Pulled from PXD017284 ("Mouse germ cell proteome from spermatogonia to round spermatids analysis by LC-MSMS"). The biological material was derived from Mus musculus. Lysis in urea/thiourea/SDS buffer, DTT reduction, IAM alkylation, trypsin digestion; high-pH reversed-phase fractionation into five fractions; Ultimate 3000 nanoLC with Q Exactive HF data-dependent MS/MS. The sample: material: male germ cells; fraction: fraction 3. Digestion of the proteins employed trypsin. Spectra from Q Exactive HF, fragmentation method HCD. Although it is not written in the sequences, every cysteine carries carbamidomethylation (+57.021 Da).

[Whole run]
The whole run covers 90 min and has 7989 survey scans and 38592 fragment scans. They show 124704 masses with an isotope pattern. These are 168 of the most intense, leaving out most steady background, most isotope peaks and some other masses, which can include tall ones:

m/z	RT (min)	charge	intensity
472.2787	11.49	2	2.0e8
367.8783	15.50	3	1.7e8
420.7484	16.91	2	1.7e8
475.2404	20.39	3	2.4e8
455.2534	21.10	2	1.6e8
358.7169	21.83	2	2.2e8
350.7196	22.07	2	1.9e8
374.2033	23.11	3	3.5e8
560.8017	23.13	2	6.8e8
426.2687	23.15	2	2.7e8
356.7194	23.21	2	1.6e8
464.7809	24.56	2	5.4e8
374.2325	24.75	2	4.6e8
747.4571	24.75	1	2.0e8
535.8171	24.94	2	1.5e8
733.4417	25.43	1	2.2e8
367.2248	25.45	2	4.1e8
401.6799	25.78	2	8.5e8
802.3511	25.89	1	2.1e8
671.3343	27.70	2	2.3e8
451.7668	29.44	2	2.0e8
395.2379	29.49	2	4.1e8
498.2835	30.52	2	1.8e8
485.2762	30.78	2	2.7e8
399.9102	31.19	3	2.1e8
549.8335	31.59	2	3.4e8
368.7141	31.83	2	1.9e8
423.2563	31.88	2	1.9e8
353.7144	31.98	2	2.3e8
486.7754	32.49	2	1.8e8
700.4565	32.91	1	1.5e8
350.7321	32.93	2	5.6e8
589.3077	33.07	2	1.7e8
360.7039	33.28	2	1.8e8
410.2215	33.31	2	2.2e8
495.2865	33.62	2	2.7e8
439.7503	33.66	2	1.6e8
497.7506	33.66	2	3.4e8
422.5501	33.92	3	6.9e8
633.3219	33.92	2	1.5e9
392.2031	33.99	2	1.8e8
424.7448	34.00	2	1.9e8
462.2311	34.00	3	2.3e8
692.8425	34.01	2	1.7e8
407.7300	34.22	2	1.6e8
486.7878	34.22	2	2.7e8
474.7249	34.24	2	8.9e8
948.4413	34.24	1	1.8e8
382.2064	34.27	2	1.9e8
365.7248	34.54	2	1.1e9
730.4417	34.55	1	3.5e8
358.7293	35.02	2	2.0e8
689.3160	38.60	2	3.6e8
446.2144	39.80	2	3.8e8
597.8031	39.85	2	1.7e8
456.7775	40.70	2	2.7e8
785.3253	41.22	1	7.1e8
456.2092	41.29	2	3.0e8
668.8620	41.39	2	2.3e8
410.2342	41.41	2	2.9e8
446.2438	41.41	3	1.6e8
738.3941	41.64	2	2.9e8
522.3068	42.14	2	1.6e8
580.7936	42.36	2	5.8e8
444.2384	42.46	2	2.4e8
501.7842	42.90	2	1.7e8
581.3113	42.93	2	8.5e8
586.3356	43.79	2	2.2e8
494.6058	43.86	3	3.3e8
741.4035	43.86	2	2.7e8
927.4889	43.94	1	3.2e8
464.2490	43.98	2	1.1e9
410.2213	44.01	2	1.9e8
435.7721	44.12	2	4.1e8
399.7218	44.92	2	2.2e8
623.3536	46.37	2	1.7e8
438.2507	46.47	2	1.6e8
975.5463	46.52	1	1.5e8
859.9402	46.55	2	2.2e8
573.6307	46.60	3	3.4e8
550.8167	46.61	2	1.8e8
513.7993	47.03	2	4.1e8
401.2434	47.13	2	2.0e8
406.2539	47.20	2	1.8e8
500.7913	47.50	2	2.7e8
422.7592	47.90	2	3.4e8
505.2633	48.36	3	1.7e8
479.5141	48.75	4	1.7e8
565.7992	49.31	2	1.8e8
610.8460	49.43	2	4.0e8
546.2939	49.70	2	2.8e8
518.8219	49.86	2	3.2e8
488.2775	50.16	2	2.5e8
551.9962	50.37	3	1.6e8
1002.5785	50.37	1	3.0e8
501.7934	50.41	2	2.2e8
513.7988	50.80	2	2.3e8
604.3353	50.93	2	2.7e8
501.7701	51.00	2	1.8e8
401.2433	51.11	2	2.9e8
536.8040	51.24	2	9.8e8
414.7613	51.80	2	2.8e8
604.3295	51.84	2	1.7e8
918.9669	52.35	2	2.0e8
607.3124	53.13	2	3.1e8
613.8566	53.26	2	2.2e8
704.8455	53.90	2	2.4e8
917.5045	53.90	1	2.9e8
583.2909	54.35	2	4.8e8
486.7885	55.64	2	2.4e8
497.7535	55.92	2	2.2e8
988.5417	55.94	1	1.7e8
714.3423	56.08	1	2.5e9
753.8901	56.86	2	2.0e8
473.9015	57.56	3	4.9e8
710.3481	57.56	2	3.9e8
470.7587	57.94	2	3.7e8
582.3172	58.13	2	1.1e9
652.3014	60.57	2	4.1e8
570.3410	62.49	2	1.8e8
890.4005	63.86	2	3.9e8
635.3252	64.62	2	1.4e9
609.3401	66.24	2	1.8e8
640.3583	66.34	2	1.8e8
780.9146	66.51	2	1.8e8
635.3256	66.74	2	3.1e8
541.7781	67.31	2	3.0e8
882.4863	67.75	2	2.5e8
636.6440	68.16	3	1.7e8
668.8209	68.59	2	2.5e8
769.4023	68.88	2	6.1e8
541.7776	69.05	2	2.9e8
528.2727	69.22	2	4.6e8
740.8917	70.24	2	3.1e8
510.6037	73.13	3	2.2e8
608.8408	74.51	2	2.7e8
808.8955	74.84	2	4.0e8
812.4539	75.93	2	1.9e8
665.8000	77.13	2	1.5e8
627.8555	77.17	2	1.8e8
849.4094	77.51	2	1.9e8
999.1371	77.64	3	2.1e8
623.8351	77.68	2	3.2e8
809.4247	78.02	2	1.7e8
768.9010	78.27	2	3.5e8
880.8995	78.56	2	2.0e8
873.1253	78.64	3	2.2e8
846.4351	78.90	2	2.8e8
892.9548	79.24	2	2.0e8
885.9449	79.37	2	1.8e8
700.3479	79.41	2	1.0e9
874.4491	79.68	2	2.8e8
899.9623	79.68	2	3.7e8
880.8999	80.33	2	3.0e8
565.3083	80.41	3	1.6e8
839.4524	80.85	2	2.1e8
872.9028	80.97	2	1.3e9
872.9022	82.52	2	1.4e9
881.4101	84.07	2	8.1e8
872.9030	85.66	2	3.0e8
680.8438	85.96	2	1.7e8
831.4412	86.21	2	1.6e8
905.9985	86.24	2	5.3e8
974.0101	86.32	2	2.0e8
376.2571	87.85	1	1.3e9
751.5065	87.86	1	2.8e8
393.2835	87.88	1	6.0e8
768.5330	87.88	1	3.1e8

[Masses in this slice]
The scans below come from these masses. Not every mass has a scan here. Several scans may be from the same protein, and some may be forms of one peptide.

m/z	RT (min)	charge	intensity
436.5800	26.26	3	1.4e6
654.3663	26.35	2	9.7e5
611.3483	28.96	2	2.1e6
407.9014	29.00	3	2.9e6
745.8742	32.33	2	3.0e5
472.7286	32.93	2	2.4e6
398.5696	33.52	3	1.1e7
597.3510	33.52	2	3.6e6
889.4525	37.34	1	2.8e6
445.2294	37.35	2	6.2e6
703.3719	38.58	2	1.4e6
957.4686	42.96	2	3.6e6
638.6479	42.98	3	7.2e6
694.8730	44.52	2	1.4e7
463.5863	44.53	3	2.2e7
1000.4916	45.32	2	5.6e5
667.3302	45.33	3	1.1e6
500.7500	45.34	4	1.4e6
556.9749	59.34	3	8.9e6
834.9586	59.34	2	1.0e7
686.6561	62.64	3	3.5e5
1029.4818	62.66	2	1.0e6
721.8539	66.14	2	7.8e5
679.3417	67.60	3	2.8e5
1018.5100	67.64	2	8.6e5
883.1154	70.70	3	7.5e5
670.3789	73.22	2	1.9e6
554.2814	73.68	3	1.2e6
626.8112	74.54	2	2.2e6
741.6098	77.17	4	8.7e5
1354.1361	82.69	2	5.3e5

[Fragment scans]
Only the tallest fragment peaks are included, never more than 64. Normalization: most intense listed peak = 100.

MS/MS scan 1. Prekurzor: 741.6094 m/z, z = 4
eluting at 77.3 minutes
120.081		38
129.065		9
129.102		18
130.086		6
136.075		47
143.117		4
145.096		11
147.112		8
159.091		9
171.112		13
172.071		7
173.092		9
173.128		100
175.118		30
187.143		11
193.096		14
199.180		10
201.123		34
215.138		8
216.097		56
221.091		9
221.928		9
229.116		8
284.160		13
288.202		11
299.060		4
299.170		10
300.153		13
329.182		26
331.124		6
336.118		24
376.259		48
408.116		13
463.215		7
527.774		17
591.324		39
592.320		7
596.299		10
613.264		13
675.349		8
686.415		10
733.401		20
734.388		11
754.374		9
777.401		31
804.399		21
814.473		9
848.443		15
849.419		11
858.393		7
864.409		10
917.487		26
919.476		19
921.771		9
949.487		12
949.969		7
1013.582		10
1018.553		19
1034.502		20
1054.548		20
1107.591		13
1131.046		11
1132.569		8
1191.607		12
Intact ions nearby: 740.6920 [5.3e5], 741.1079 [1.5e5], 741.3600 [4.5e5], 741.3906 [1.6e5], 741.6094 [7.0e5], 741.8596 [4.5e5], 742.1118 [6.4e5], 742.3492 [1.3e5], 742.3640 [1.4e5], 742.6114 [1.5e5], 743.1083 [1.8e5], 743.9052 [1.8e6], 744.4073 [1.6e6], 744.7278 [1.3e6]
Peptide call: SLTASQDPEHSLTEYIHHLEMIQQR - very strong
Labelled peaks:
120.081		38 unassigned
129.065		9 unassigned
129.102		18 unassigned
130.086		6 unassigned
136.075		47 imm. Y
143.117		4 unassigned
145.096		11 unassigned
147.112		8 unassigned
159.091		9 unassigned
171.112		13 unassigned
172.071		7 unassigned
173.092		9 unassigned
173.128		100 a2
175.118		30 y1
187.143		11 unassigned
193.096		14 unassigned
199.180		10 unassigned
201.123		34 b2
215.138		8 unassigned
216.097		56 unassigned
221.091		9 unassigned
221.928		9 unassigned
229.116		8 unassigned
284.160		13 b3-18
288.202		11 unassigned
299.060		4 unassigned
299.170		10 unassigned
300.153		13 unassigned
329.182		26 unassigned
331.124		6 internal SQD
336.118		24 unassigned
376.259		48 unassigned
408.116		13 unassigned
463.215		7 unassigned
527.774		17 y8^2+
591.324		39 unassigned
592.320		7 unassigned
596.299		10 y9^2+
613.264		13 unassigned
675.349		8 y5
686.415		10 unassigned
733.401		20 unassigned
734.388		11 y11^2+
754.374		9 y18^3+
777.401		31 unassigned
804.399		21 y6
814.473		9 unassigned
848.443		15 unassigned
849.419		11 y13^2+
858.393		7 unassigned
864.409		10 y21^3+
917.487		26 y7
919.476		19 unassigned
921.771		9 y23^3+
949.487		12 y15^2+
949.969		7 unassigned
1013.582		10 unassigned
1018.553		19 unassigned
1034.502		20 unassigned
1054.548		20 y8
1107.591		13 unassigned
1131.046		11 y18^2+
1132.569		8 unassigned
1191.607		12 y9

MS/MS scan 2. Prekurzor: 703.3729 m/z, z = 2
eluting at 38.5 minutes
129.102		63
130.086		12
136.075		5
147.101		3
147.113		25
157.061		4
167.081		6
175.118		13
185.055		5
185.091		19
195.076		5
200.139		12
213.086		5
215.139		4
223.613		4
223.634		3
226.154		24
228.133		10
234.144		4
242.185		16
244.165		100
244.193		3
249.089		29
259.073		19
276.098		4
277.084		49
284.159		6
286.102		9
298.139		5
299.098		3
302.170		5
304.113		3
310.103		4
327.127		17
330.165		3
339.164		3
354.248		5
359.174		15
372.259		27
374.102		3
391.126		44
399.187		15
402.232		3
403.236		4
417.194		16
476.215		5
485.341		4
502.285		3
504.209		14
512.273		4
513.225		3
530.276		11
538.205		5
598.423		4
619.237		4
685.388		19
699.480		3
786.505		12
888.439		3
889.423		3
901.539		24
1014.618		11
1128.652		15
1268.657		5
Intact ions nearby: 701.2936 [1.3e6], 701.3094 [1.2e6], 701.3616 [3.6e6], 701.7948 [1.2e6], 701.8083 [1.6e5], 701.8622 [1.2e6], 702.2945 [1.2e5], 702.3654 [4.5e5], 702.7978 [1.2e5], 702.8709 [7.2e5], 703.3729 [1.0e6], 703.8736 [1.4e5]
Peptide call: M[+15.9949]ENIDSTILKPK via the M+1 peak - very strong
Labelled peaks:
129.102		63 y1-18
130.086		12 y1-17
136.075		5 unassigned
147.101		3 unassigned
147.113		25 y1
157.061		4 unassigned
167.081		6 unassigned
175.118		13 unassigned
185.055		5 unassigned
185.091		19 unassigned
195.076		5 unassigned
200.139		12 internal NI-28
213.086		5 b2-64
215.139		4 internal TI
223.613		4 unassigned
223.634		3 unassigned
226.154		24 y2-18
228.133		10 internal NI
234.144		4 unassigned
242.185		16 internal LK
244.165		100 y2
244.193		3 unassigned
249.089		29 a2
259.073		19 b2-18
276.098		4 unassigned
277.084		49 b2
284.159		6 internal STI-18
286.102		9 internal DST-18
298.139		5 unassigned
299.098		3 unassigned
302.170		5 internal STI
304.113		3 internal DST
310.103		4 unassigned
327.127		17 b3-64
330.165		3 unassigned
339.164		3 unassigned
354.248		5 y3-18
359.174		15 unassigned
372.259		27 y3
374.102		3 b3-17
391.126		44 b3
399.187		15 unassigned
402.232		3 unassigned
403.236		4 unassigned
417.194		16 internal IDST
476.215		5 a4
485.341		4 y4
502.285		3 unassigned
504.209		14 b4
512.273		4 unassigned
513.225		3 unassigned
530.276		11 unassigned
538.205		5 unassigned
598.423		4 y5
619.237		4 b5
685.388		19 unassigned
699.480		3 y6
786.505		12 y7
888.439		3 unassigned
889.423		3 unassigned
901.539		24 y8
1014.618		11 y9
1128.652		15 y10
1268.657		5 unassigned

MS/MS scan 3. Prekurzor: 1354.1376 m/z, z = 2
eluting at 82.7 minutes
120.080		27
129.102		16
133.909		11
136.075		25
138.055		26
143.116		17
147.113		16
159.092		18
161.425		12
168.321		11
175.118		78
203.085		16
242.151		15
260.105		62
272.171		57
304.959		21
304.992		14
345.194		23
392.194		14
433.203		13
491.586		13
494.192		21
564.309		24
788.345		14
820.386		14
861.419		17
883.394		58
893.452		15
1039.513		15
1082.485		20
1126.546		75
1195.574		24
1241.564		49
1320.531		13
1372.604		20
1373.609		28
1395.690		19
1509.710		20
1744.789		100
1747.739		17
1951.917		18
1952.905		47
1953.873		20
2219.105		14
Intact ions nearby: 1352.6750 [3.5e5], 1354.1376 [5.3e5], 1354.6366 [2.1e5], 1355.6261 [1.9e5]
Peptide call: DSSGFIFDLQSNTVLAQGGTFENMK via the M+1 peak - strong
Labelled peaks:
120.080		27 imm. F
129.102		16 y1-18
133.909		11 unassigned
136.075		25 unassigned
138.055		26 unassigned
143.116		17 unassigned
147.113		16 y1
159.092		18 unassigned
161.425		12 unassigned
168.321		11 unassigned
175.118		78 unassigned
203.085		16 unassigned
242.151		15 unassigned
260.105		62 unassigned
272.171		57 unassigned
304.959		21 unassigned
304.992		14 unassigned
345.194		23 unassigned
392.194		14 y3
433.203		13 unassigned
491.586		13 unassigned
494.192		21 b5
564.309		24 unassigned
788.345		14 unassigned
820.386		14 unassigned
861.419		17 unassigned
883.394		58 y8
893.452		15 unassigned
1039.513		15 unassigned
1082.485		20 y10
1126.546		75 unassigned
1195.574		24 y11
1241.564		49 unassigned
1320.531		13 unassigned
1372.604		20 unassigned
1373.609		28 unassigned
1395.690		19 y13
1509.710		20 y14
1744.789		100 unassigned
1747.739		17 unassigned
1951.917		18 unassigned
1952.905		47 y18
1953.873		20 unassigned
2219.105		14 unassigned

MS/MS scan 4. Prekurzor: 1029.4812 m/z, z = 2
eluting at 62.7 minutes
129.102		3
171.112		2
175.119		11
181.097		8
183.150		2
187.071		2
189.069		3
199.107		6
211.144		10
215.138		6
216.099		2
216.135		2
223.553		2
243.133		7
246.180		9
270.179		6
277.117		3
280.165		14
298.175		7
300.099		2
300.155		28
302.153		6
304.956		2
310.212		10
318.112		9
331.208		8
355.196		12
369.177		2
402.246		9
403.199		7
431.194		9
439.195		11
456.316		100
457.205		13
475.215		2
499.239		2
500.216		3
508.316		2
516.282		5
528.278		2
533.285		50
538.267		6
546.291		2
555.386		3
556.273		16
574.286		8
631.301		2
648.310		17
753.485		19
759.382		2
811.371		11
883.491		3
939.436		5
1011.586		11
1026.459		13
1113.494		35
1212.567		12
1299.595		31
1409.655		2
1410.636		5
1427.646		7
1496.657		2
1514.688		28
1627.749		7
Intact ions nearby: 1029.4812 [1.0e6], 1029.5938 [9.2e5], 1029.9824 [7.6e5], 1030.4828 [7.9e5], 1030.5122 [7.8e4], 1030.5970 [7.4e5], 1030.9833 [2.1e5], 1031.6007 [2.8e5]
Peptide call: LEGMLSQSVSSQYN[+0.9840]MAGVR - very strong
Labelled peaks:
129.102		3 unassigned
171.112		2 unassigned
175.119		11 y1
181.097		8 unassigned
183.150		2 unassigned
187.071		2 internal EG
189.069		3 internal GM
199.107		6 unassigned
211.144		10 unassigned
215.138		6 a2
216.099		2 internal SQ
216.135		2 unassigned
223.553		2 unassigned
243.133		7 b2
246.180		9 unassigned
270.179		6 unassigned
277.117		3 unassigned
280.165		14 unassigned
298.175		7 unassigned
300.099		2 internal EGM-18
300.155		28 b3
302.153		6 internal GML
304.956		2 unassigned
310.212		10 unassigned
318.112		9 internal EGM
331.208		8 y3
355.196		12 unassigned
369.177		2 unassigned
402.246		9 y4
403.199		7 a4
431.194		9 b4
439.195		11 unassigned
456.316		100 unassigned
457.205		13 unassigned
475.215		2 unassigned
499.239		2 unassigned
500.216		3 unassigned
508.316		2 unassigned
516.282		5 unassigned
528.278		2 unassigned
533.285		50 y5
538.267		6 unassigned
546.291		2 unassigned
555.386		3 unassigned
556.273		16 unassigned
574.286		8 unassigned
631.301		2 b6
648.310		17 y6
753.485		19 unassigned
759.382		2 b7
811.371		11 y7
883.491		3 unassigned
939.436		5 y8
1011.586		11 unassigned
1026.459		13 y9
1113.494		35 y10
1212.567		12 y11
1299.595		31 y12
1409.655		2 y13-18
1410.636		5 b13
1427.646		7 y13
1496.657		2 y14-18
1514.688		28 y14
1627.749		7 y15

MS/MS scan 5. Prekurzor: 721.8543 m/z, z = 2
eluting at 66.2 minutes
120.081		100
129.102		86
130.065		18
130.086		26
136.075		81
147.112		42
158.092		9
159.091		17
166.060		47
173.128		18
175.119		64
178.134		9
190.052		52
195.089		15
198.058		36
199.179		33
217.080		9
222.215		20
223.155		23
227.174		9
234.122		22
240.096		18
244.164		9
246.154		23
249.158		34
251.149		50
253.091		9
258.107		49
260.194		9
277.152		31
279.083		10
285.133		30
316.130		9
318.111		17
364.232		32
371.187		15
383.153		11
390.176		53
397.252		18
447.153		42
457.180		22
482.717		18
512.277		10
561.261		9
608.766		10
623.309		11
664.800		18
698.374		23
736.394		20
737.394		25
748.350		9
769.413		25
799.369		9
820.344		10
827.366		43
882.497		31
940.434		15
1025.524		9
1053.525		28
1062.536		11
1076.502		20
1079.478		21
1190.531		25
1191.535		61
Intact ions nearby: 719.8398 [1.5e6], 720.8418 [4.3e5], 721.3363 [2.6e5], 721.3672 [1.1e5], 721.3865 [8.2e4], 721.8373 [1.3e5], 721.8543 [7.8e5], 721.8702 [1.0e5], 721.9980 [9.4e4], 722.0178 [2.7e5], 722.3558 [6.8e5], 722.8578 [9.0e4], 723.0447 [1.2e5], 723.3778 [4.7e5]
Peptide call: unidentified

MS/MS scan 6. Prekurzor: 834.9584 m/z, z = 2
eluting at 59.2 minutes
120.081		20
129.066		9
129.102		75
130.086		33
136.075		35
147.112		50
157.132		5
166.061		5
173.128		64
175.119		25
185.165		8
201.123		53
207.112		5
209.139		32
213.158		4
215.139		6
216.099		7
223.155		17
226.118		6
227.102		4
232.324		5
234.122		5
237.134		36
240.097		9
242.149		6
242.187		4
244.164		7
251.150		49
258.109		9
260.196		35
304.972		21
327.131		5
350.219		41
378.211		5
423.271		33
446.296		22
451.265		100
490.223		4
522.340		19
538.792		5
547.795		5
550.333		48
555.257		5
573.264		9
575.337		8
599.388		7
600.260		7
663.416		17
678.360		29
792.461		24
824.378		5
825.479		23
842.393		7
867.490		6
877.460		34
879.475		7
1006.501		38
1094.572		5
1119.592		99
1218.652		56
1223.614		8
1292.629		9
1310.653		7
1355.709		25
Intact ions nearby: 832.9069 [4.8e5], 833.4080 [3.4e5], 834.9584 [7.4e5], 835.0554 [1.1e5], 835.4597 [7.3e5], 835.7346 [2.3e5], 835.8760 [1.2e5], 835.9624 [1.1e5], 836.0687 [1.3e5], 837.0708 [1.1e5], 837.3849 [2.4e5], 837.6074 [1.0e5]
Peptide call: TVLHVLESSQESVLK - very strong
Labelled peaks:
120.081		20 unassigned
129.066		9 unassigned
129.102		75 y1-18
130.086		33 y1-17
136.075		35 unassigned
147.112		50 y1
157.132		5 unassigned
166.061		5 unassigned
173.128		64 a2
175.119		25 unassigned
185.165		8 internal VL-28
201.123		53 b2
207.112		5 unassigned
209.139		32 internal HV-28
213.158		4 internal VL
215.139		6 unassigned
216.099		7 internal SQ
223.155		17 internal LH-28
226.118		6 unassigned
227.102		4 unassigned
232.324		5 unassigned
234.122		5 unassigned
237.134		36 internal HV
240.097		9 internal QE-18
242.149		6 unassigned
242.187		4 y2-18
244.164		7 unassigned
251.150		49 internal LH
258.109		9 internal QE
260.196		35 y2
304.972		21 unassigned
327.131		5 unassigned
350.219		41 internal VLH
378.211		5 unassigned
423.271		33 a4
446.296		22 y4
451.265		100 b4
490.223		4 unassigned
522.340		19 a5
538.792		5 b10-18^2+
547.795		5 b10^2+
550.333		48 b5
555.257		5 unassigned
573.264		9 unassigned
575.337		8 y5
599.388		7 unassigned
600.260		7 unassigned
663.416		17 b6
678.360		29 y12^2+
792.461		24 b7
824.378		5 unassigned
825.479		23 unassigned
842.393		7 unassigned
867.490		6 unassigned
877.460		34 y8
879.475		7 unassigned
1006.501		38 y9
1094.572		5 b10
1119.592		99 y10
1218.652		56 y11
1223.614		8 b11
1292.629		9 unassigned
1310.653		7 b12
1355.709		25 y12

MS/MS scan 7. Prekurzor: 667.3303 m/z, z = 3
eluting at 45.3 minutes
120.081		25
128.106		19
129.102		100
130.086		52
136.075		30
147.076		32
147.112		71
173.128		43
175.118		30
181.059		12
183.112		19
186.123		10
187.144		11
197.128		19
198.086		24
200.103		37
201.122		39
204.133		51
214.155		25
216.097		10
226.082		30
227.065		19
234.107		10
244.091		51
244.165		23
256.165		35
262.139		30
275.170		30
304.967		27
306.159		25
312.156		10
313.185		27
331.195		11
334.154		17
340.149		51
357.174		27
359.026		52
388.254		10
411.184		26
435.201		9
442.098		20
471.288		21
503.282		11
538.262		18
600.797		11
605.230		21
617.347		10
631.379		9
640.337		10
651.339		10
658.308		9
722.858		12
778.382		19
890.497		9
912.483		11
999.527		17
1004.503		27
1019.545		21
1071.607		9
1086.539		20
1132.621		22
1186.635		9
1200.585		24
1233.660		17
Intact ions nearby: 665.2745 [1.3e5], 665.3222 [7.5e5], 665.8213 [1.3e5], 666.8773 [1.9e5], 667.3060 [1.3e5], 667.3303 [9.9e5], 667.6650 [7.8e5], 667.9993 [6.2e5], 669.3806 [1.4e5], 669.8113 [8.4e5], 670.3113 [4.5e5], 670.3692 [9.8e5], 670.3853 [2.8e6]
Peptide call: QDLAQLMNSSGSHKDLAGK - very strong
Labelled peaks:
120.081		25 unassigned
128.106		19 unassigned
129.102		100 y1-18
130.086		52 y1-17
136.075		30 unassigned
147.076		32 unassigned
147.112		71 y1
173.128		43 unassigned
175.118		30 unassigned
181.059		12 unassigned
183.112		19 unassigned
186.123		10 y2-18
187.144		11 unassigned
197.128		19 unassigned
198.086		24 unassigned
200.103		37 unassigned
201.122		39 unassigned
204.133		51 y2
214.155		25 unassigned
216.097		10 a2
226.082		30 b2-18
227.065		19 b2-17
234.107		10 unassigned
244.091		51 b2
244.165		23 unassigned
256.165		35 unassigned
262.139		30 unassigned
275.170		30 y3
304.967		27 unassigned
306.159		25 unassigned
312.156		10 unassigned
313.185		27 internal LAQ
331.195		11 unassigned
334.154		17 unassigned
340.149		51 b3-17
357.174		27 b3
359.026		52 unassigned
388.254		10 y4
411.184		26 b4-17
435.201		9 unassigned
442.098		20 unassigned
471.288		21 unassigned
503.282		11 y5
538.262		18 b5-18
600.797		11 y12^2+
605.230		21 unassigned
617.347		10 unassigned
631.379		9 y6
640.337		10 unassigned
651.339		10 b6-18
658.308		9 unassigned
722.858		12 y14^2+
778.382		19 y15-17^2+
890.497		9 unassigned
912.483		11 y9
999.527		17 y10
1004.503		27 unassigned
1019.545		21 unassigned
1071.607		9 unassigned
1086.539		20 y11
1132.621		22 unassigned
1186.635		9 unassigned
1200.585		24 y12
1233.660		17 unassigned

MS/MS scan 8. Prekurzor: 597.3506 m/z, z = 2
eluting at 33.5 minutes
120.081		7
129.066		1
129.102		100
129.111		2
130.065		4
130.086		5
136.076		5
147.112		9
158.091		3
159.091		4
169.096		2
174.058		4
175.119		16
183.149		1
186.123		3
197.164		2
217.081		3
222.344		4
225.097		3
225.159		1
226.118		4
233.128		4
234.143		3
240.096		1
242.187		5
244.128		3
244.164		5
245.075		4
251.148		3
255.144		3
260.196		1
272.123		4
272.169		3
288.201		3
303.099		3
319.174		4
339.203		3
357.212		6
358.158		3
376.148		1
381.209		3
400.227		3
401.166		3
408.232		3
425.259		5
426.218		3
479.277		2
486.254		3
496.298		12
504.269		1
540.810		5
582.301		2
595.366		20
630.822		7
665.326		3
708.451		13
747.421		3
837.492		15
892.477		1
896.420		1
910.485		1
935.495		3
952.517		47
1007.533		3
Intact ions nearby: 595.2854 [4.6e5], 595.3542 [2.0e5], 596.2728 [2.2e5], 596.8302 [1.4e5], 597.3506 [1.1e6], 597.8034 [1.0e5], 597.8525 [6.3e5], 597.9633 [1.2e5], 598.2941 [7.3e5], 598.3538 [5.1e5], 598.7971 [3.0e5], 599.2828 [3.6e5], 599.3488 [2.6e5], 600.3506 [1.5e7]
Peptide call: LKDEIVAHLR - very strong
Labelled peaks:
120.081		7 unassigned
129.066		1 unassigned
129.102		100 unassigned
129.111		2 unassigned
130.065		4 unassigned
130.086		5 unassigned
136.076		5 unassigned
147.112		9 unassigned
158.091		3 y1-17
159.091		4 unassigned
169.096		2 unassigned
174.058		4 unassigned
175.119		16 y1
183.149		1 unassigned
186.123		3 unassigned
197.164		2 unassigned
217.081		3 internal DE-28
222.344		4 unassigned
225.097		3 unassigned
225.159		1 b2-17
226.118		4 unassigned
233.128		4 unassigned
234.143		3 unassigned
240.096		1 unassigned
242.187		5 b2
244.128		3 internal KD
244.164		5 unassigned
245.075		4 internal DE
251.148		3 internal HL
255.144		3 unassigned
260.196		1 unassigned
272.123		4 unassigned
272.169		3 unassigned
288.201		3 y2
303.099		3 unassigned
319.174		4 unassigned
339.203		3 b3-18
357.212		6 b3
358.158		3 internal DEI
376.148		1 unassigned
381.209		3 unassigned
400.227		3 unassigned
401.166		3 unassigned
408.232		3 y3-17
425.259		5 y3
426.218		3 unassigned
479.277		2 unassigned
486.254		3 b4
496.298		12 y4
504.269		1 unassigned
540.810		5 y9^2+
582.301		2 unassigned
595.366		20 y5
630.822		7 unassigned
665.326		3 unassigned
708.451		13 y6
747.421		3 unassigned
837.492		15 y7
892.477		1 unassigned
896.420		1 unassigned
910.485		1 unassigned
935.495		3 y8-17
952.517		47 y8
1007.533		3 unassigned

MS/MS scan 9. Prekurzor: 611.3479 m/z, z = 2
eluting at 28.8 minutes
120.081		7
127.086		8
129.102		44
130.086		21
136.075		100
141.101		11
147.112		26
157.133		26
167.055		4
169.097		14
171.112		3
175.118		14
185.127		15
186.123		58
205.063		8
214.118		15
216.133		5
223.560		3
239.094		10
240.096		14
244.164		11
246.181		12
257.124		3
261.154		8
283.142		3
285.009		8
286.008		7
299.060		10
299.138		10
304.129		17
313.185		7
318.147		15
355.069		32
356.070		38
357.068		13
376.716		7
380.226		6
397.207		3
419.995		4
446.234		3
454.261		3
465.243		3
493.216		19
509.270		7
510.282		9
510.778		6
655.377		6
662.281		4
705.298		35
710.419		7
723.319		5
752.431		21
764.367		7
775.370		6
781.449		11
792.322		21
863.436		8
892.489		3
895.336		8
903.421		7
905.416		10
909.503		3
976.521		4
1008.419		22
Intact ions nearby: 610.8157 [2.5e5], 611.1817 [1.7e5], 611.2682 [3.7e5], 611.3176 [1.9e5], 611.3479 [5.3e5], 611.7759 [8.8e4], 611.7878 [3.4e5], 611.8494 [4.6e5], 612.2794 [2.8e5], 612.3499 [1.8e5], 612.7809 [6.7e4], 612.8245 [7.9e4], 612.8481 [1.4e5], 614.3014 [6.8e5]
Peptide call: ALQQAHDVLVK - very strong
Labelled peaks:
120.081		7 unassigned
127.086		8 unassigned
129.102		44 y1-18
130.086		21 y1-17
136.075		100 unassigned
141.101		11 unassigned
147.112		26 y1
157.133		26 a2
167.055		4 unassigned
169.097		14 unassigned
171.112		3 unassigned
175.118		14 unassigned
185.127		15 b2
186.123		58 unassigned
205.063		8 unassigned
214.118		15 unassigned
216.133		5 unassigned
223.560		3 unassigned
239.094		10 unassigned
240.096		14 unassigned
244.164		11 unassigned
246.181		12 y2
257.124		3 unassigned
261.154		8 unassigned
283.142		3 unassigned
285.009		8 unassigned
286.008		7 unassigned
299.060		10 unassigned
299.138		10 unassigned
304.129		17 unassigned
313.185		7 b3
318.147		15 unassigned
355.069		32 unassigned
356.070		38 unassigned
357.068		13 unassigned
376.716		7 unassigned
380.226		6 unassigned
397.207		3 unassigned
419.995		4 unassigned
446.234		3 unassigned
454.261		3 unassigned
465.243		3 unassigned
493.216		19 unassigned
509.270		7 unassigned
510.282		9 y9-18^2+
510.778		6 y9-17^2+
655.377		6 unassigned
662.281		4 unassigned
705.298		35 unassigned
710.419		7 y6
723.319		5 unassigned
752.431		21 unassigned
764.367		7 b7
775.370		6 unassigned
781.449		11 y7
792.322		21 unassigned
863.436		8 b8
892.489		3 y8-17
895.336		8 unassigned
903.421		7 unassigned
905.416		10 unassigned
909.503		3 y8
976.521		4 b9
1008.419		22 unassigned

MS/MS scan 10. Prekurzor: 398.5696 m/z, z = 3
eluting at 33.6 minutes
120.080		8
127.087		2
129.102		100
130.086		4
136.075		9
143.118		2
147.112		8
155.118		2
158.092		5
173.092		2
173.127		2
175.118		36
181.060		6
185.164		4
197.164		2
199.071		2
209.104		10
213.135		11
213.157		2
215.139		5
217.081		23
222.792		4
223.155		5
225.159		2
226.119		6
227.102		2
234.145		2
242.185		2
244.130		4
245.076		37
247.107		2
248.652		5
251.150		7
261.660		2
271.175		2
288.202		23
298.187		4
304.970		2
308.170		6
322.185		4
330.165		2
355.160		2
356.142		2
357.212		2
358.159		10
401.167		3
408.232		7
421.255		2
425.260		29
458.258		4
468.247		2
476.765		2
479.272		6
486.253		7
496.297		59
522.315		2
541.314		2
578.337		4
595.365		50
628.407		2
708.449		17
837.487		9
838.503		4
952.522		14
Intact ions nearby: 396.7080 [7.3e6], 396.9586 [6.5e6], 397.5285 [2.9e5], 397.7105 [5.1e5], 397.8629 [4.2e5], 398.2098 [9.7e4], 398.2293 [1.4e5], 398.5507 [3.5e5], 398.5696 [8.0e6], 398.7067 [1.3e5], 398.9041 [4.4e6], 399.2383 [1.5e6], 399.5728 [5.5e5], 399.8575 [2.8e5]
Same neutral mass as scan 8, in a different charge state and at about the same time. The peaks in common include that scan's y1, y2, y3, y4, y5, y6, y7 and y8.
Peptide call: LKDEIVAHLR - very strong
Labelled peaks:
120.080		8 unassigned
127.087		2 unassigned
129.102		100 unassigned
130.086		4 unassigned
136.075		9 unassigned
143.118		2 unassigned
147.112		8 unassigned
155.118		2 unassigned
158.092		5 y1-17
173.092		2 unassigned
173.127		2 unassigned
175.118		36 y1
181.060		6 unassigned
185.164		4 internal IV-28
197.164		2 unassigned
199.071		2 unassigned
209.104		10 internal AH
213.135		11 y3^2+
213.157		2 internal IV
215.139		5 unassigned
217.081		23 internal DE-28
222.792		4 unassigned
223.155		5 internal HL-28
225.159		2 b2-17
226.119		6 unassigned
227.102		2 unassigned
234.145		2 unassigned
242.185		2 b2
244.130		4 internal KD
245.076		37 internal DE
247.107		2 unassigned
248.652		5 y4^2+
251.150		7 internal HL
261.660		2 unassigned
271.175		2 y2-17
288.202		23 y2
298.187		4 y5^2+
304.970		2 unassigned
308.170		6 internal VAH
322.185		4 internal AHL
330.165		2 unassigned
355.160		2 unassigned
356.142		2 unassigned
357.212		2 b3
358.159		10 internal DEI
401.167		3 unassigned
408.232		7 y3-17
421.255		2 internal IVAH
425.260		29 y3
458.258		4 a4
468.247		2 b4-18
476.765		2 y8^2+
479.272		6 y4-17
486.253		7 b4
496.297		59 y4
522.315		2 unassigned
541.314		2 unassigned
578.337		4 y5-17
595.365		50 y5
628.407		2 unassigned
708.449		17 y6
837.487		9 y7
838.503		4 unassigned
952.522		14 y8

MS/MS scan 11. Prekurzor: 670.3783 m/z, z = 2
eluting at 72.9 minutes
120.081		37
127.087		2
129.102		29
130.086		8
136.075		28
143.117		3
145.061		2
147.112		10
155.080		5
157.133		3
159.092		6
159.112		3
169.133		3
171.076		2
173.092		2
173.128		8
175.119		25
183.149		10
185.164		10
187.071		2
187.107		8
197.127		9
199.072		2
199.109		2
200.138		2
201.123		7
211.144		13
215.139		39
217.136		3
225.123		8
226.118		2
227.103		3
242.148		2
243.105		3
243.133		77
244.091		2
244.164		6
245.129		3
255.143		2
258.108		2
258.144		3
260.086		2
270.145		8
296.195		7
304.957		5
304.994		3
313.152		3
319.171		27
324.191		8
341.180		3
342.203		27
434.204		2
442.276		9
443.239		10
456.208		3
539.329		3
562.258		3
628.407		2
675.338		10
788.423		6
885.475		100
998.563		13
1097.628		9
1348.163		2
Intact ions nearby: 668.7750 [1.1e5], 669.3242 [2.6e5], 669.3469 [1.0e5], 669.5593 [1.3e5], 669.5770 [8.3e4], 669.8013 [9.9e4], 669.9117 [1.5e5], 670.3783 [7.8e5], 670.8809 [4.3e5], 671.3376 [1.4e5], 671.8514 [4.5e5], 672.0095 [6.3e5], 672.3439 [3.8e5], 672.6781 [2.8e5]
Peptide call: ELVIPLIQN[+0.9840]GSR - very strong
Labelled peaks:
120.081		37 unassigned
127.087		2 unassigned
129.102		29 unassigned
130.086		8 unassigned
136.075		28 unassigned
143.117		3 unassigned
145.061		2 internal GS
147.112		10 unassigned
155.080		5 unassigned
157.133		3 unassigned
159.092		6 unassigned
159.112		3 unassigned
169.133		3 unassigned
171.076		2 unassigned
173.092		2 unassigned
173.128		8 unassigned
175.119		25 y1
183.149		10 internal IP-28
185.164		10 unassigned
187.071		2 unassigned
187.107		8 unassigned
197.127		9 unassigned
199.072		2 unassigned
199.109		2 unassigned
200.138		2 unassigned
201.123		7 unassigned
211.144		13 internal IP
215.139		39 a2
217.136		3 unassigned
225.123		8 b2-18
226.118		2 unassigned
227.103		3 unassigned
242.148		2 internal IQ
243.105		3 unassigned
243.133		77 b2
244.091		2 internal QN[+0.9840]
244.164		6 unassigned
245.129		3 unassigned
255.143		2 unassigned
258.108		2 unassigned
258.144		3 unassigned
260.086		2 internal N[+0.9840]GS
270.145		8 unassigned
296.195		7 unassigned
304.957		5 unassigned
304.994		3 unassigned
313.152		3 unassigned
319.171		27 y3
324.191		8 b3-18
341.180		3 unassigned
342.203		27 b3
434.204		2 y4
442.276		9 unassigned
443.239		10 y8^2+
456.208		3 unassigned
539.329		3 unassigned
562.258		3 y5
628.407		2 unassigned
675.338		10 y6
788.423		6 y7
885.475		100 y8
998.563		13 y9
1097.628		9 y10
1348.163		2 unassigned

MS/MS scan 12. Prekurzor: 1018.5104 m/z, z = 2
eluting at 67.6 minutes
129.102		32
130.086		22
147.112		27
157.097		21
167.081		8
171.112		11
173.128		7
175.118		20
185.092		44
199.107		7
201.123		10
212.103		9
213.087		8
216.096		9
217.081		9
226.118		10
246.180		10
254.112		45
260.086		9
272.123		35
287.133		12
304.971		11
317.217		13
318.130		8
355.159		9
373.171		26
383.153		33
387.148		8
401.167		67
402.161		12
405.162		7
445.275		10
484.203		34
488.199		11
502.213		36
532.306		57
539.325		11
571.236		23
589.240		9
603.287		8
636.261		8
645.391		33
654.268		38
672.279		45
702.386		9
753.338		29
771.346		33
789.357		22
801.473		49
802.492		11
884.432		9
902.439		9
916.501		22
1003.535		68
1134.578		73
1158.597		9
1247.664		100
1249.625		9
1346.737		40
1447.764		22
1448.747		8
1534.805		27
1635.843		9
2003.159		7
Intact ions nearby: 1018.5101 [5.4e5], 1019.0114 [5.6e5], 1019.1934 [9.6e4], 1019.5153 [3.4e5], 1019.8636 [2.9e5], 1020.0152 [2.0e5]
Peptide call: PSSETSTVLMSDGVLSQAVK - very strong
Labelled peaks:
129.102		32 y1-18
130.086		22 y1-17
147.112		27 y1
157.097		21 a2
167.081		8 b2-18
171.112		11 internal AV
173.128		7 internal TV-28
175.118		20 unassigned
185.092		44 b2
199.107		7 unassigned
201.123		10 internal TV
212.103		9 unassigned
213.087		8 unassigned
216.096		9 internal SQ
217.081		9 internal SE
226.118		10 unassigned
246.180		10 y2
254.112		45 b3-18
260.086		9 internal SDG
272.123		35 b3
287.133		12 internal SQA
304.971		11 unassigned
317.217		13 y3
318.130		8 internal SET
355.159		9 unassigned
373.171		26 a4
383.153		33 b4-18
387.148		8 unassigned
401.167		67 b4
402.161		12 unassigned
405.162		7 internal SSET
445.275		10 y4
484.203		34 b5-18
488.199		11 unassigned
502.213		36 b5
532.306		57 y5
539.325		11 unassigned
571.236		23 b6-18
589.240		9 b6
603.287		8 unassigned
636.261		8 unassigned
645.391		33 y6
654.268		38 unassigned
672.279		45 b7-18
702.386		9 unassigned
753.338		29 unassigned
771.346		33 b8-18
789.357		22 b8
801.473		49 y8
802.492		11 unassigned
884.432		9 b9-18
902.439		9 b9
916.501		22 y9
1003.535		68 y10
1134.578		73 y11
1158.597		9 unassigned
1247.664		100 y12
1249.625		9 unassigned
1346.737		40 y13
1447.764		22 y14
1448.747		8 unassigned
1534.805		27 y15
1635.843		9 y16
2003.159		7 unassigned

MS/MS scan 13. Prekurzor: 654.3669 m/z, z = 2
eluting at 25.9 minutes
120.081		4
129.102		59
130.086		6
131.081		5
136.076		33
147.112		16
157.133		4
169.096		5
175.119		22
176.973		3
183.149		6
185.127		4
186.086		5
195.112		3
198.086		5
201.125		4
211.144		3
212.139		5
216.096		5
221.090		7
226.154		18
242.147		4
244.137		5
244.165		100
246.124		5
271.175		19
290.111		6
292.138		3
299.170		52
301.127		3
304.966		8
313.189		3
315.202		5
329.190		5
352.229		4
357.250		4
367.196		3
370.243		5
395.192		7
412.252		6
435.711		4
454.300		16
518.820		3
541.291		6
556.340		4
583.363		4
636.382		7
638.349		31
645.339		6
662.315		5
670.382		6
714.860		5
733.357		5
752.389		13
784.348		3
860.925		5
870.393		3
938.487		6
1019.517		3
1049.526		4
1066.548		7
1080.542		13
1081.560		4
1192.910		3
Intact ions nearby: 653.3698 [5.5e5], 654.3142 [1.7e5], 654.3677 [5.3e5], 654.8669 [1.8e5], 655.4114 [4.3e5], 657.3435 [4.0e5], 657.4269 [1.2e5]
Peptide call: KLQSVNPPEAPK - very strong
Labelled peaks:
120.081		4 unassigned
129.102		59 y1-18
130.086		6 y1-17
131.081		5 unassigned
136.076		33 unassigned
147.112		16 y1
157.133		4 unassigned
169.096		5 unassigned
175.119		22 unassigned
176.973		3 unassigned
183.149		6 unassigned
185.127		4 unassigned
186.086		5 unassigned
195.112		3 unassigned
198.086		5 unassigned
201.125		4 unassigned
211.144		3 unassigned
212.139		5 unassigned
216.096		5 unassigned
221.090		7 unassigned
226.154		18 y2-18
242.147		4 unassigned
244.137		5 unassigned
244.165		100 y2
246.124		5 unassigned
271.175		19 unassigned
290.111		6 unassigned
292.138		3 unassigned
299.170		52 unassigned
301.127		3 unassigned
304.966		8 unassigned
313.189		3 unassigned
315.202		5 y3
329.190		5 unassigned
352.229		4 b3-18
357.250		4 unassigned
367.196		3 unassigned
370.243		5 b3
395.192		7 internal PPEA
412.252		6 unassigned
435.711		4 unassigned
454.300		16 unassigned
518.820		3 unassigned
541.291		6 y5
556.340		4 b5
583.363		4 unassigned
636.382		7 unassigned
638.349		31 y6
645.339		6 unassigned
662.315		5 unassigned
670.382		6 b6
714.860		5 unassigned
733.357		5 unassigned
752.389		13 y7
784.348		3 unassigned
860.925		5 unassigned
870.393		3 unassigned
938.487		6 y9
1019.517		3 unassigned
1049.526		4 y10-17
1066.548		7 y10
1080.542		13 unassigned
1081.560		4 unassigned
1192.910		3 unassigned

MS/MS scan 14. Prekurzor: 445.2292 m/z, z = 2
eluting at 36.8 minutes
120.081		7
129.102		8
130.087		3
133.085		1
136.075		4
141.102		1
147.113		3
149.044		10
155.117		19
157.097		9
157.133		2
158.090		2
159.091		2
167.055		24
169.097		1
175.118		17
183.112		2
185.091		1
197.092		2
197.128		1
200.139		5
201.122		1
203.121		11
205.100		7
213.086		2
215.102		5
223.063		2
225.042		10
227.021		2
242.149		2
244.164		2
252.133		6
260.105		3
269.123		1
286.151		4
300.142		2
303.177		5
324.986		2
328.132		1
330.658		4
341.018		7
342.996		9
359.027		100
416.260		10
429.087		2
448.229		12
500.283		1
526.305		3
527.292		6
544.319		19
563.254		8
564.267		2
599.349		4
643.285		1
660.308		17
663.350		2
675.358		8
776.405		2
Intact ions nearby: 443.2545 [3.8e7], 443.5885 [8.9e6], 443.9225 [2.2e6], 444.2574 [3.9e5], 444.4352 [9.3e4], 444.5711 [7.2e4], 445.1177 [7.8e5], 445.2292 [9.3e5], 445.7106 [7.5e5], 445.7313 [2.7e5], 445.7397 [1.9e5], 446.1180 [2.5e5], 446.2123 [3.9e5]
Peptide call: [+42.0106]-ATMQLQR - very strong
Labelled peaks:
120.081		7 unassigned
129.102		8 unassigned
130.087		3 unassigned
133.085		1 unassigned
136.075		4 unassigned
141.102		1 unassigned
147.113		3 unassigned
149.044		10 unassigned
155.117		19 unassigned
157.097		9 unassigned
157.133		2 unassigned
158.090		2 y1-17
159.091		2 unassigned
167.055		24 unassigned
169.097		1 unassigned
175.118		17 y1
183.112		2 unassigned
185.091		1 unassigned
197.092		2 b2-18
197.128		1 unassigned
200.139		5 unassigned
201.122		1 unassigned
203.121		11 unassigned
205.100		7 unassigned
213.086		2 unassigned
215.102		5 b2
223.063		2 unassigned
225.042		10 unassigned
227.021		2 unassigned
242.149		2 unassigned
244.164		2 unassigned
252.133		6 unassigned
260.105		3 unassigned
269.123		1 unassigned
286.151		4 y2-17
300.142		2 unassigned
303.177		5 y2
324.986		2 unassigned
328.132		1 b3-18
330.658		4 unassigned
341.018		7 unassigned
342.996		9 unassigned
359.027		100 unassigned
416.260		10 y3
429.087		2 unassigned
448.229		12 unassigned
500.283		1 unassigned
526.305		3 y4-18
527.292		6 y4-17
544.319		19 y4
563.254		8 unassigned
564.267		2 unassigned
599.349		4 unassigned
643.285		1 unassigned
660.308		17 unassigned
663.350		2 unassigned
675.358		8 y5
776.405		2 y6

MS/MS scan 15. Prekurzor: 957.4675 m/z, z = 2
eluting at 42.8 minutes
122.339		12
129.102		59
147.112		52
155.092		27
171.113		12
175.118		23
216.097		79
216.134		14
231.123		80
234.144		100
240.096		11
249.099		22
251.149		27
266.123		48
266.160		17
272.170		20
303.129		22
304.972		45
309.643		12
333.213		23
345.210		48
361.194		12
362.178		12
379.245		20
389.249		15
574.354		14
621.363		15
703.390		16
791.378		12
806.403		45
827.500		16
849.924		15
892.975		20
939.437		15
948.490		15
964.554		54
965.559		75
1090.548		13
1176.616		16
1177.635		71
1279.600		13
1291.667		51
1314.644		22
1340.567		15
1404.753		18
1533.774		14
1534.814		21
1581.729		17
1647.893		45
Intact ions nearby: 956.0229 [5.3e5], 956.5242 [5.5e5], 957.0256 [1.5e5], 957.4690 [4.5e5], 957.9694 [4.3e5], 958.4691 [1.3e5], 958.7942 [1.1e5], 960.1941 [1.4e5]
Peptide call: SQSPSISHCQVEQLVSK - very strong
Labelled peaks:
122.339		12 unassigned
129.102		59 y1-18
147.112		52 y1
155.092		27 unassigned
171.113		12 unassigned
175.118		23 unassigned
216.097		79 b2
216.134		14 y2-18
231.123		80 unassigned
234.144		100 y2
240.096		11 unassigned
249.099		22 unassigned
251.149		27 unassigned
266.123		48 unassigned
266.160		17 unassigned
272.170		20 unassigned
303.129		22 b3
304.972		45 unassigned
309.643		12 unassigned
333.213		23 y3
345.210		48 unassigned
361.194		12 unassigned
362.178		12 unassigned
379.245		20 unassigned
389.249		15 unassigned
574.354		14 y5
621.363		15 unassigned
703.390		16 y6
791.378		12 unassigned
806.403		45 y14^2+
827.500		16 unassigned
849.924		15 y15^2+
892.975		20 unassigned
939.437		15 unassigned
948.490		15 unassigned
964.554		54 unassigned
965.559		75 unassigned
1090.548		13 y9
1176.616		16 unassigned
1177.635		71 unassigned
1279.600		13 unassigned
1291.667		51 unassigned
1314.644		22 y11
1340.567		15 unassigned
1404.753		18 unassigned
1533.774		14 unassigned
1534.814		21 unassigned
1581.729		17 b14
1647.893		45 unassigned
Probably co-isolated: KHLEINPDHPIVETLR, 2+, precursor 956.02. Ions: y1 (175.118), b2 (266.160), b3 (379.245), y3 (389.249), y7 (827.500), y8 (964.554)

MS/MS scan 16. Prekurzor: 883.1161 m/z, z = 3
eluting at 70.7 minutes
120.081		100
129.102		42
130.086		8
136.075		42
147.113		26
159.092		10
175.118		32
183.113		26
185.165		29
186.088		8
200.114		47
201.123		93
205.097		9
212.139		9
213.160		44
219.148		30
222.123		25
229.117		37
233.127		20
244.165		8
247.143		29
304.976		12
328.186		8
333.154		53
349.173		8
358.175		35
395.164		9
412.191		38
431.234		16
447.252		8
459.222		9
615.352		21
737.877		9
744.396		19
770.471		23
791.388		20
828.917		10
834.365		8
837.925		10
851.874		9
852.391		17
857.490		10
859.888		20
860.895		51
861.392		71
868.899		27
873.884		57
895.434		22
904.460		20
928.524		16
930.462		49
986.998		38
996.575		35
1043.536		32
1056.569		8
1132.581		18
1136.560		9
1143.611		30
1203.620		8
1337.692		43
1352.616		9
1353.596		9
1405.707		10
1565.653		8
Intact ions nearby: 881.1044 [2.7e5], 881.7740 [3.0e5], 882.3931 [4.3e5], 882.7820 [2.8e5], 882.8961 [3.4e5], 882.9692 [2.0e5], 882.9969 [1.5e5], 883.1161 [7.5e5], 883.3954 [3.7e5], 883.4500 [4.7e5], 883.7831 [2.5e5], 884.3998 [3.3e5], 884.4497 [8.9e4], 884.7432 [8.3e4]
Peptide call: EVFGQLLADQAHGHSQALEALQQR via the M+1 peak - weak or EVFGQLLAN[+0.9840]QAHGHSQALEALQQR via the M+1 peak - very weak or EVFGQLLANQ[+0.9840]AHGHSQALEALQQR via the M+1 peak - very weak
Labelled peaks (first sequence):
120.081		100 imm. F
129.102		42 unassigned
130.086		8 unassigned
136.075		42 unassigned
147.113		26 unassigned
159.092		10 unassigned
175.118		32 y1
183.113		26 unassigned
185.165		29 unassigned
186.088		8 unassigned
200.114		47 unassigned
201.123		93 a2
205.097		9 unassigned
212.139		9 unassigned
213.160		44 unassigned
219.148		30 unassigned
222.123		25 unassigned
229.117		37 b2
233.127		20 unassigned
244.165		8 unassigned
247.143		29 unassigned
304.976		12 unassigned
328.186		8 unassigned
333.154		53 internal FGQ
349.173		8 unassigned
358.175		35 b3-18
395.164		9 unassigned
412.191		38 unassigned
431.234		16 y3
447.252		8 unassigned
459.222		9 unassigned
615.352		21 y5
737.877		9 y13^2+
744.396		19 y6
770.471		23 unassigned
791.388		20 unassigned
828.917		10 y15-17^2+
834.365		8 unassigned
837.925		10 unassigned
851.874		9 unassigned
852.391		17 unassigned
857.490		10 y7
859.888		20 unassigned
860.895		51 unassigned
861.392		71 unassigned
868.899		27 unassigned
873.884		57 unassigned
895.434		22 b17^2+
904.460		20 unassigned
928.524		16 y8
930.462		49 y17^2+
986.998		38 y18^2+
996.575		35 unassigned
1043.536		32 y19^2+
1056.569		8 y9
1132.581		18 unassigned
1136.560		9 unassigned
1143.611		30 y10
1203.620		8 unassigned
1337.692		43 y12
1352.616		9 unassigned
1353.596		9 unassigned
1405.707		10 unassigned
1565.653		8 unassigned

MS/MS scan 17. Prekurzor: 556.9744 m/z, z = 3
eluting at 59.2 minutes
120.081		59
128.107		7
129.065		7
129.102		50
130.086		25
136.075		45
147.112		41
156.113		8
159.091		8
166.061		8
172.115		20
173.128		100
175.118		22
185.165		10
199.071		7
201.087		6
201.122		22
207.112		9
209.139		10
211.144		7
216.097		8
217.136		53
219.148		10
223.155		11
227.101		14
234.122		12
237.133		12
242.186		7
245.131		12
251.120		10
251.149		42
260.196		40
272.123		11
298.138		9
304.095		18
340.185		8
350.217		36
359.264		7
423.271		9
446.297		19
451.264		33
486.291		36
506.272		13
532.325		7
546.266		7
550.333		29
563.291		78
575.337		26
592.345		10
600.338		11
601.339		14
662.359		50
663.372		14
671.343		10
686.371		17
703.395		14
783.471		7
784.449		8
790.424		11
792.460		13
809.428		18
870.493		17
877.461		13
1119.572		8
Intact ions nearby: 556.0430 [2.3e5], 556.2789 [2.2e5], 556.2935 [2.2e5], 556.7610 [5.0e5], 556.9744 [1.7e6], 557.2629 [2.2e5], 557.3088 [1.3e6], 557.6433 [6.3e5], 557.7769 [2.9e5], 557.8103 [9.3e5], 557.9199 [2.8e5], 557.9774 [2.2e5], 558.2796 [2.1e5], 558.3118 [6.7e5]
The same neutral mass as scan 6, at another charge and at about the same time. The peaks in common include scan 6's b4, b5, b7, y1, y2, y4, y5 and y8.
Peptide call: TVLHVLESSQESVLK - very strong
Labelled peaks:
120.081		59 unassigned
128.107		7 unassigned
129.065		7 unassigned
129.102		50 y1-18
130.086		25 y1-17
136.075		45 unassigned
147.112		41 y1
156.113		8 unassigned
159.091		8 unassigned
166.061		8 unassigned
172.115		20 unassigned
173.128		100 a2
175.118		22 unassigned
185.165		10 unassigned
199.071		7 unassigned
201.087		6 unassigned
201.122		22 b2
207.112		9 unassigned
209.139		10 unassigned
211.144		7 unassigned
216.097		8 unassigned
217.136		53 unassigned
219.148		10 unassigned
223.155		11 unassigned
227.101		14 unassigned
234.122		12 unassigned
237.133		12 unassigned
242.186		7 y2-18
245.131		12 unassigned
251.120		10 unassigned
251.149		42 unassigned
260.196		40 y2
272.123		11 unassigned
298.138		9 unassigned
304.095		18 unassigned
340.185		8 unassigned
350.217		36 internal VLH
359.264		7 y3
423.271		9 a4
446.297		19 y4
451.264		33 b4
486.291		36 unassigned
506.272		13 unassigned
532.325		7 b5-18
546.266		7 unassigned
550.333		29 b5
563.291		78 unassigned
575.337		26 y5
592.345		10 unassigned
600.338		11 unassigned
601.339		14 unassigned
662.359		50 unassigned
663.372		14 unassigned
671.343		10 unassigned
686.371		17 y6-17
703.395		14 y6
783.471		7 unassigned
784.449		8 unassigned
790.424		11 y7
792.460		13 b7
809.428		18 unassigned
870.493		17 unassigned
877.461		13 y8
1119.572		8 unassigned

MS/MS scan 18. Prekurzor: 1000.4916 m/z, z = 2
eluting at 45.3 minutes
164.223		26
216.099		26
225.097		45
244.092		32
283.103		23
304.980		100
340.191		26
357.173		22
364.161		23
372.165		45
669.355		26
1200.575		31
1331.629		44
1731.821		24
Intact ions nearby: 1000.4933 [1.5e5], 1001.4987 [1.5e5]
The same neutral mass as scan 7, at another charge and at about the same time. Recurring here: scan 7's b2, b3 and y12.
Peptide call: QDLAQLMNSSGSHKDLAGK - weak
Labelled peaks:
164.223		26 unassigned
216.099		26 a2
225.097		45 unassigned
244.092		32 b2
283.103		23 unassigned
304.980		100 unassigned
340.191		26 unassigned
357.173		22 b3
364.161		23 unassigned
372.165		45 unassigned
669.355		26 b6
1200.575		31 y12
1331.629		44 y13
1731.821		24 unassigned

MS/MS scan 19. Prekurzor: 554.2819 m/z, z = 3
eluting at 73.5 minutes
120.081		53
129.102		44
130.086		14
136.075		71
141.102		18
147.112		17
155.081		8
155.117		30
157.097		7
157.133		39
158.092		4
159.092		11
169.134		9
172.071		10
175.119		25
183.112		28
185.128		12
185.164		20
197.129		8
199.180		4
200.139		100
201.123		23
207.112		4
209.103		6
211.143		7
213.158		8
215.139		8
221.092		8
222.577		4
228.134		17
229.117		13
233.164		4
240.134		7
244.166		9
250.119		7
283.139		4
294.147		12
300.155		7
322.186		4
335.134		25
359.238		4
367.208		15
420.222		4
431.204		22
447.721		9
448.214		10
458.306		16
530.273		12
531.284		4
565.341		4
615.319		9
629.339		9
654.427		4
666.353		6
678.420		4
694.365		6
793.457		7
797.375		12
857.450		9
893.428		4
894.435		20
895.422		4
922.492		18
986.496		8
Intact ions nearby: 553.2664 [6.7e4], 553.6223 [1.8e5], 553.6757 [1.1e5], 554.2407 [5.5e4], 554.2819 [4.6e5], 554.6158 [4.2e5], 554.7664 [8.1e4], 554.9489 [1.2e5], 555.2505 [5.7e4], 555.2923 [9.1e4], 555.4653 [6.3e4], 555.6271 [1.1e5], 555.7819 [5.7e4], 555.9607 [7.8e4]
Peptide call: NIYGNIEDLVVHM[+15.9949]K - very strong
Labelled peaks:
120.081		53 unassigned
129.102		44 y1-18
130.086		14 y1-17
136.075		71 imm. Y
141.102		18 unassigned
147.112		17 y1
155.081		8 unassigned
155.117		30 unassigned
157.097		7 unassigned
157.133		39 unassigned
158.092		4 unassigned
159.092		11 unassigned
169.134		9 unassigned
172.071		10 unassigned
175.119		25 unassigned
183.112		28 unassigned
185.128		12 unassigned
185.164		20 unassigned
197.129		8 unassigned
199.180		4 unassigned
200.139		100 a2
201.123		23 unassigned
207.112		4 unassigned
209.103		6 unassigned
211.143		7 unassigned
213.158		8 unassigned
215.139		8 unassigned
221.092		8 unassigned
222.577		4 unassigned
228.134		17 b2
229.117		13 unassigned
233.164		4 unassigned
240.134		7 unassigned
244.166		9 unassigned
250.119		7 unassigned
283.139		4 unassigned
294.147		12 y2
300.155		7 unassigned
322.186		4 unassigned
335.134		25 internal YGN
359.238		4 unassigned
367.208		15 y3-64
420.222		4 y7-18^2+
431.204		22 y3
447.721		9 unassigned
448.214		10 b4
458.306		16 unassigned
530.273		12 y4
531.284		4 unassigned
565.341		4 y5-64
615.319		9 unassigned
629.339		9 y5
654.427		4 unassigned
666.353		6 unassigned
678.420		4 unassigned
694.365		6 unassigned
793.457		7 y7-64
797.375		12 unassigned
857.450		9 y7
893.428		4 unassigned
894.435		20 unassigned
895.422		4 unassigned
922.492		18 y8-64
986.496		8 y8

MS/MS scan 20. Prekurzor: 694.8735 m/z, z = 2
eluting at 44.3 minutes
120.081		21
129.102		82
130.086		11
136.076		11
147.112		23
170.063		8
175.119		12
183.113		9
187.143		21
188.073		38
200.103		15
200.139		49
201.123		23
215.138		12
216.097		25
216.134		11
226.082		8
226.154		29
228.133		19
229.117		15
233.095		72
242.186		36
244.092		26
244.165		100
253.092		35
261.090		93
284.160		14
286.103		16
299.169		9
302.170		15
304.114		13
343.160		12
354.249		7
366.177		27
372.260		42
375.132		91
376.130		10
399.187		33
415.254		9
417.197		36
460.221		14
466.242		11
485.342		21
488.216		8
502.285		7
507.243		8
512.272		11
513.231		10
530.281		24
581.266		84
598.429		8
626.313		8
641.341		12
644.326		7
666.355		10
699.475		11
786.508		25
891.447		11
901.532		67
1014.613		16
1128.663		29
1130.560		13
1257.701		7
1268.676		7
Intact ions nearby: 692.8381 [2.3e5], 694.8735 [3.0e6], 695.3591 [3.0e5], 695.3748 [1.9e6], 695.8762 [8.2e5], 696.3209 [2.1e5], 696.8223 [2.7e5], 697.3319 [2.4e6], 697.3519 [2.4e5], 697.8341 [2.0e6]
Peptide call: MENIDSTILKPK - very strong
Labelled peaks:
120.081		21 unassigned
129.102		82 y1-18
130.086		11 y1-17
136.076		11 unassigned
147.112		23 y1
170.063		8 unassigned
175.119		12 unassigned
183.113		9 unassigned
187.143		21 unassigned
188.073		38 unassigned
200.103		15 unassigned
200.139		49 unassigned
201.123		23 unassigned
215.138		12 unassigned
216.097		25 unassigned
216.134		11 unassigned
226.082		8 unassigned
226.154		29 y2-18
228.133		19 unassigned
229.117		15 unassigned
233.095		72 a2
242.186		36 unassigned
244.092		26 unassigned
244.165		100 y2
253.092		35 unassigned
261.090		93 b2
284.160		14 internal STI-18
286.103		16 internal DST-18
299.169		9 unassigned
302.170		15 internal STI
304.114		13 internal DST
343.160		12 internal NID
354.249		7 y3-18
366.177		27 unassigned
372.260		42 y3
375.132		91 b3
376.130		10 unassigned
399.187		33 unassigned
415.254		9 internal STIL
417.197		36 internal IDST
460.221		14 a4
466.242		11 unassigned
485.342		21 y4
488.216		8 b4
502.285		7 unassigned
507.243		8 unassigned
512.272		11 unassigned
513.231		10 unassigned
530.281		24 unassigned
581.266		84 unassigned
598.429		8 y5
626.313		8 unassigned
641.341		12 unassigned
644.326		7 unassigned
666.355		10 unassigned
699.475		11 y6
786.508		25 y7
891.447		11 unassigned
901.532		67 y8
1014.613		16 y9
1128.663		29 y10
1130.560		13 unassigned
1257.701		7 y11
1268.676		7 unassigned

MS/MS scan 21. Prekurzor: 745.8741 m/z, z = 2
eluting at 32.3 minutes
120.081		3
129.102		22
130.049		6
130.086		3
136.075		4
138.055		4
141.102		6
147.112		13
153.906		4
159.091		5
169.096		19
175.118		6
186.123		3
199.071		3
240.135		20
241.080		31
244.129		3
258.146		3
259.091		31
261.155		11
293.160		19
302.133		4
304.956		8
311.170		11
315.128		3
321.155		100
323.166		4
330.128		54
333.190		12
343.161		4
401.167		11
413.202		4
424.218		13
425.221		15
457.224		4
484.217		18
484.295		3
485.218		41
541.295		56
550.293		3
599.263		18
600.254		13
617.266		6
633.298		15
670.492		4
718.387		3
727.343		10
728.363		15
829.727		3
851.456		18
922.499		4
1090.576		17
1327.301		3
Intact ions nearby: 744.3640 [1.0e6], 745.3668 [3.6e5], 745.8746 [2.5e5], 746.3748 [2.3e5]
Peptide call: [+42.0106]-SEAAPAAPAAAPPAEK - very strong
Labelled peaks:
120.081		3 unassigned
129.102		22 y1-18
130.049		6 b1
130.086		3 y1-17
136.075		4 unassigned
138.055		4 unassigned
141.102		6 unassigned
147.112		13 y1
153.906		4 unassigned
159.091		5 unassigned
169.096		19 unassigned
175.118		6 unassigned
186.123		3 unassigned
199.071		3 unassigned
240.135		20 internal AAP
241.080		31 b2-18
244.129		3 unassigned
258.146		3 y2-18
259.091		31 b2
261.155		11 unassigned
293.160		19 unassigned
302.133		4 a3
304.956		8 unassigned
311.170		11 internal AAPA
315.128		3 unassigned
321.155		100 unassigned
323.166		4 unassigned
330.128		54 b3
333.190		12 unassigned
343.161		4 unassigned
401.167		11 b4
413.202		4 unassigned
424.218		13 unassigned
425.221		15 unassigned
457.224		4 unassigned
484.217		18 unassigned
484.295		3 unassigned
485.218		41 unassigned
541.295		56 y5
550.293		3 unassigned
599.263		18 unassigned
600.254		13 unassigned
617.266		6 unassigned
633.298		15 unassigned
670.492		4 unassigned
718.387		3 unassigned
727.343		10 unassigned
728.363		15 unassigned
829.727		3 unassigned
851.456		18 y9
922.499		4 y10
1090.576		17 y12
1327.301		3 unassigned

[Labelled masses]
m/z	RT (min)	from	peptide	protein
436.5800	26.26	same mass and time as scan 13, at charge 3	KLQSVNPPEAPK	Gpkow
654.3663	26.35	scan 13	KLQSVNPPEAPK	Gpkow
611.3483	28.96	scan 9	ALQQAHDVLVK	Dennd4c
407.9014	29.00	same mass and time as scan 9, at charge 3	ALQQAHDVLVK	Dennd4c
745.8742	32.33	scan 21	[+42.0106]-SEAAPAAPAAAPPAEK	H1-2
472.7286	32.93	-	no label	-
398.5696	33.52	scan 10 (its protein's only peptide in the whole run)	LKDEIVAHLR	Ndufaf1 (rests on one peptide)
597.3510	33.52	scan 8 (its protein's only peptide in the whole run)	LKDEIVAHLR	Ndufaf1 (rests on one peptide)
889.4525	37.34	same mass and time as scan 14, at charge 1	[+42.0106]-ATMQLQR	Hormad1
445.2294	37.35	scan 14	[+42.0106]-ATMQLQR	Hormad1
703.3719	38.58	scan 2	M[+15.9949]ENIDSTILKPK via the M+1 peak	Hormad1
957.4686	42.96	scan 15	SQSPSISHCQVEQLVSK	Hormad1
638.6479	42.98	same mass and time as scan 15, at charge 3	SQSPSISHCQVEQLVSK	Hormad1
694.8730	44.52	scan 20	MENIDSTILKPK	Hormad1
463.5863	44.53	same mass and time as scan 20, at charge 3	MENIDSTILKPK	Hormad1
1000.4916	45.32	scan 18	QDLAQLMNSSGSHKDLAGK (uncertain)	Cops4, if the peptide is right
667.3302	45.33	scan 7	QDLAQLMNSSGSHKDLAGK	Cops4
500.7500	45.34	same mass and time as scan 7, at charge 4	QDLAQLMNSSGSHKDLAGK	Cops4
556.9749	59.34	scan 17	TVLHVLESSQESVLK	Hormad1
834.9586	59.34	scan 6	TVLHVLESSQESVLK	Hormad1
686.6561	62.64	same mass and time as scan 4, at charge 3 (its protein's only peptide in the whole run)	LEGMLSQSVSSQYN[+0.9840]MAGVR	Clns1a (rests on one peptide)
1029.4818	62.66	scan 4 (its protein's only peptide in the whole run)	LEGMLSQSVSSQYN[+0.9840]MAGVR	Clns1a (rests on one peptide)
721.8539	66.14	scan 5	no label	-
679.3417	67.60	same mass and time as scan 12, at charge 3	PSSETSTVLMSDGVLSQAVK	Gpkow
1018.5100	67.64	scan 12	PSSETSTVLMSDGVLSQAVK	Gpkow
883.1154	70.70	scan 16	EVFGQLLADQAHGHSQALEALQQR via the M+1 peak (uncertain)	-
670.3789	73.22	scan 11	ELVIPLIQN[+0.9840]GSR	Gpkow
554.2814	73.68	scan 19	NIYGNIEDLVVHM[+15.9949]K	Agps
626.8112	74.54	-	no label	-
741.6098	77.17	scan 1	SLTASQDPEHSLTEYIHHLEMIQQR	Pcnt
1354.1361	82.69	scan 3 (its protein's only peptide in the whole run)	DSSGFIFDLQSNTVLAQGGTFENMK via the M+1 peak	Spats2 (rests on one peptide)

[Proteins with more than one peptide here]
- Scans 2, 6, 14, 15, 17 and 20: 4 peptides of HORMA domain-containing protein 1 (Hormad1, Q9D5T7). These scans cover residues 2-8, 234-245, 305-321 and 367-381 of its 392 residues.
- Scans 11, 12 and 13: 3 peptides of G-patch domain and KOW motifs-containing protein (Gpkow, Q56A08). These scans cover residues 54-77 and 87-106 of its 488 residues.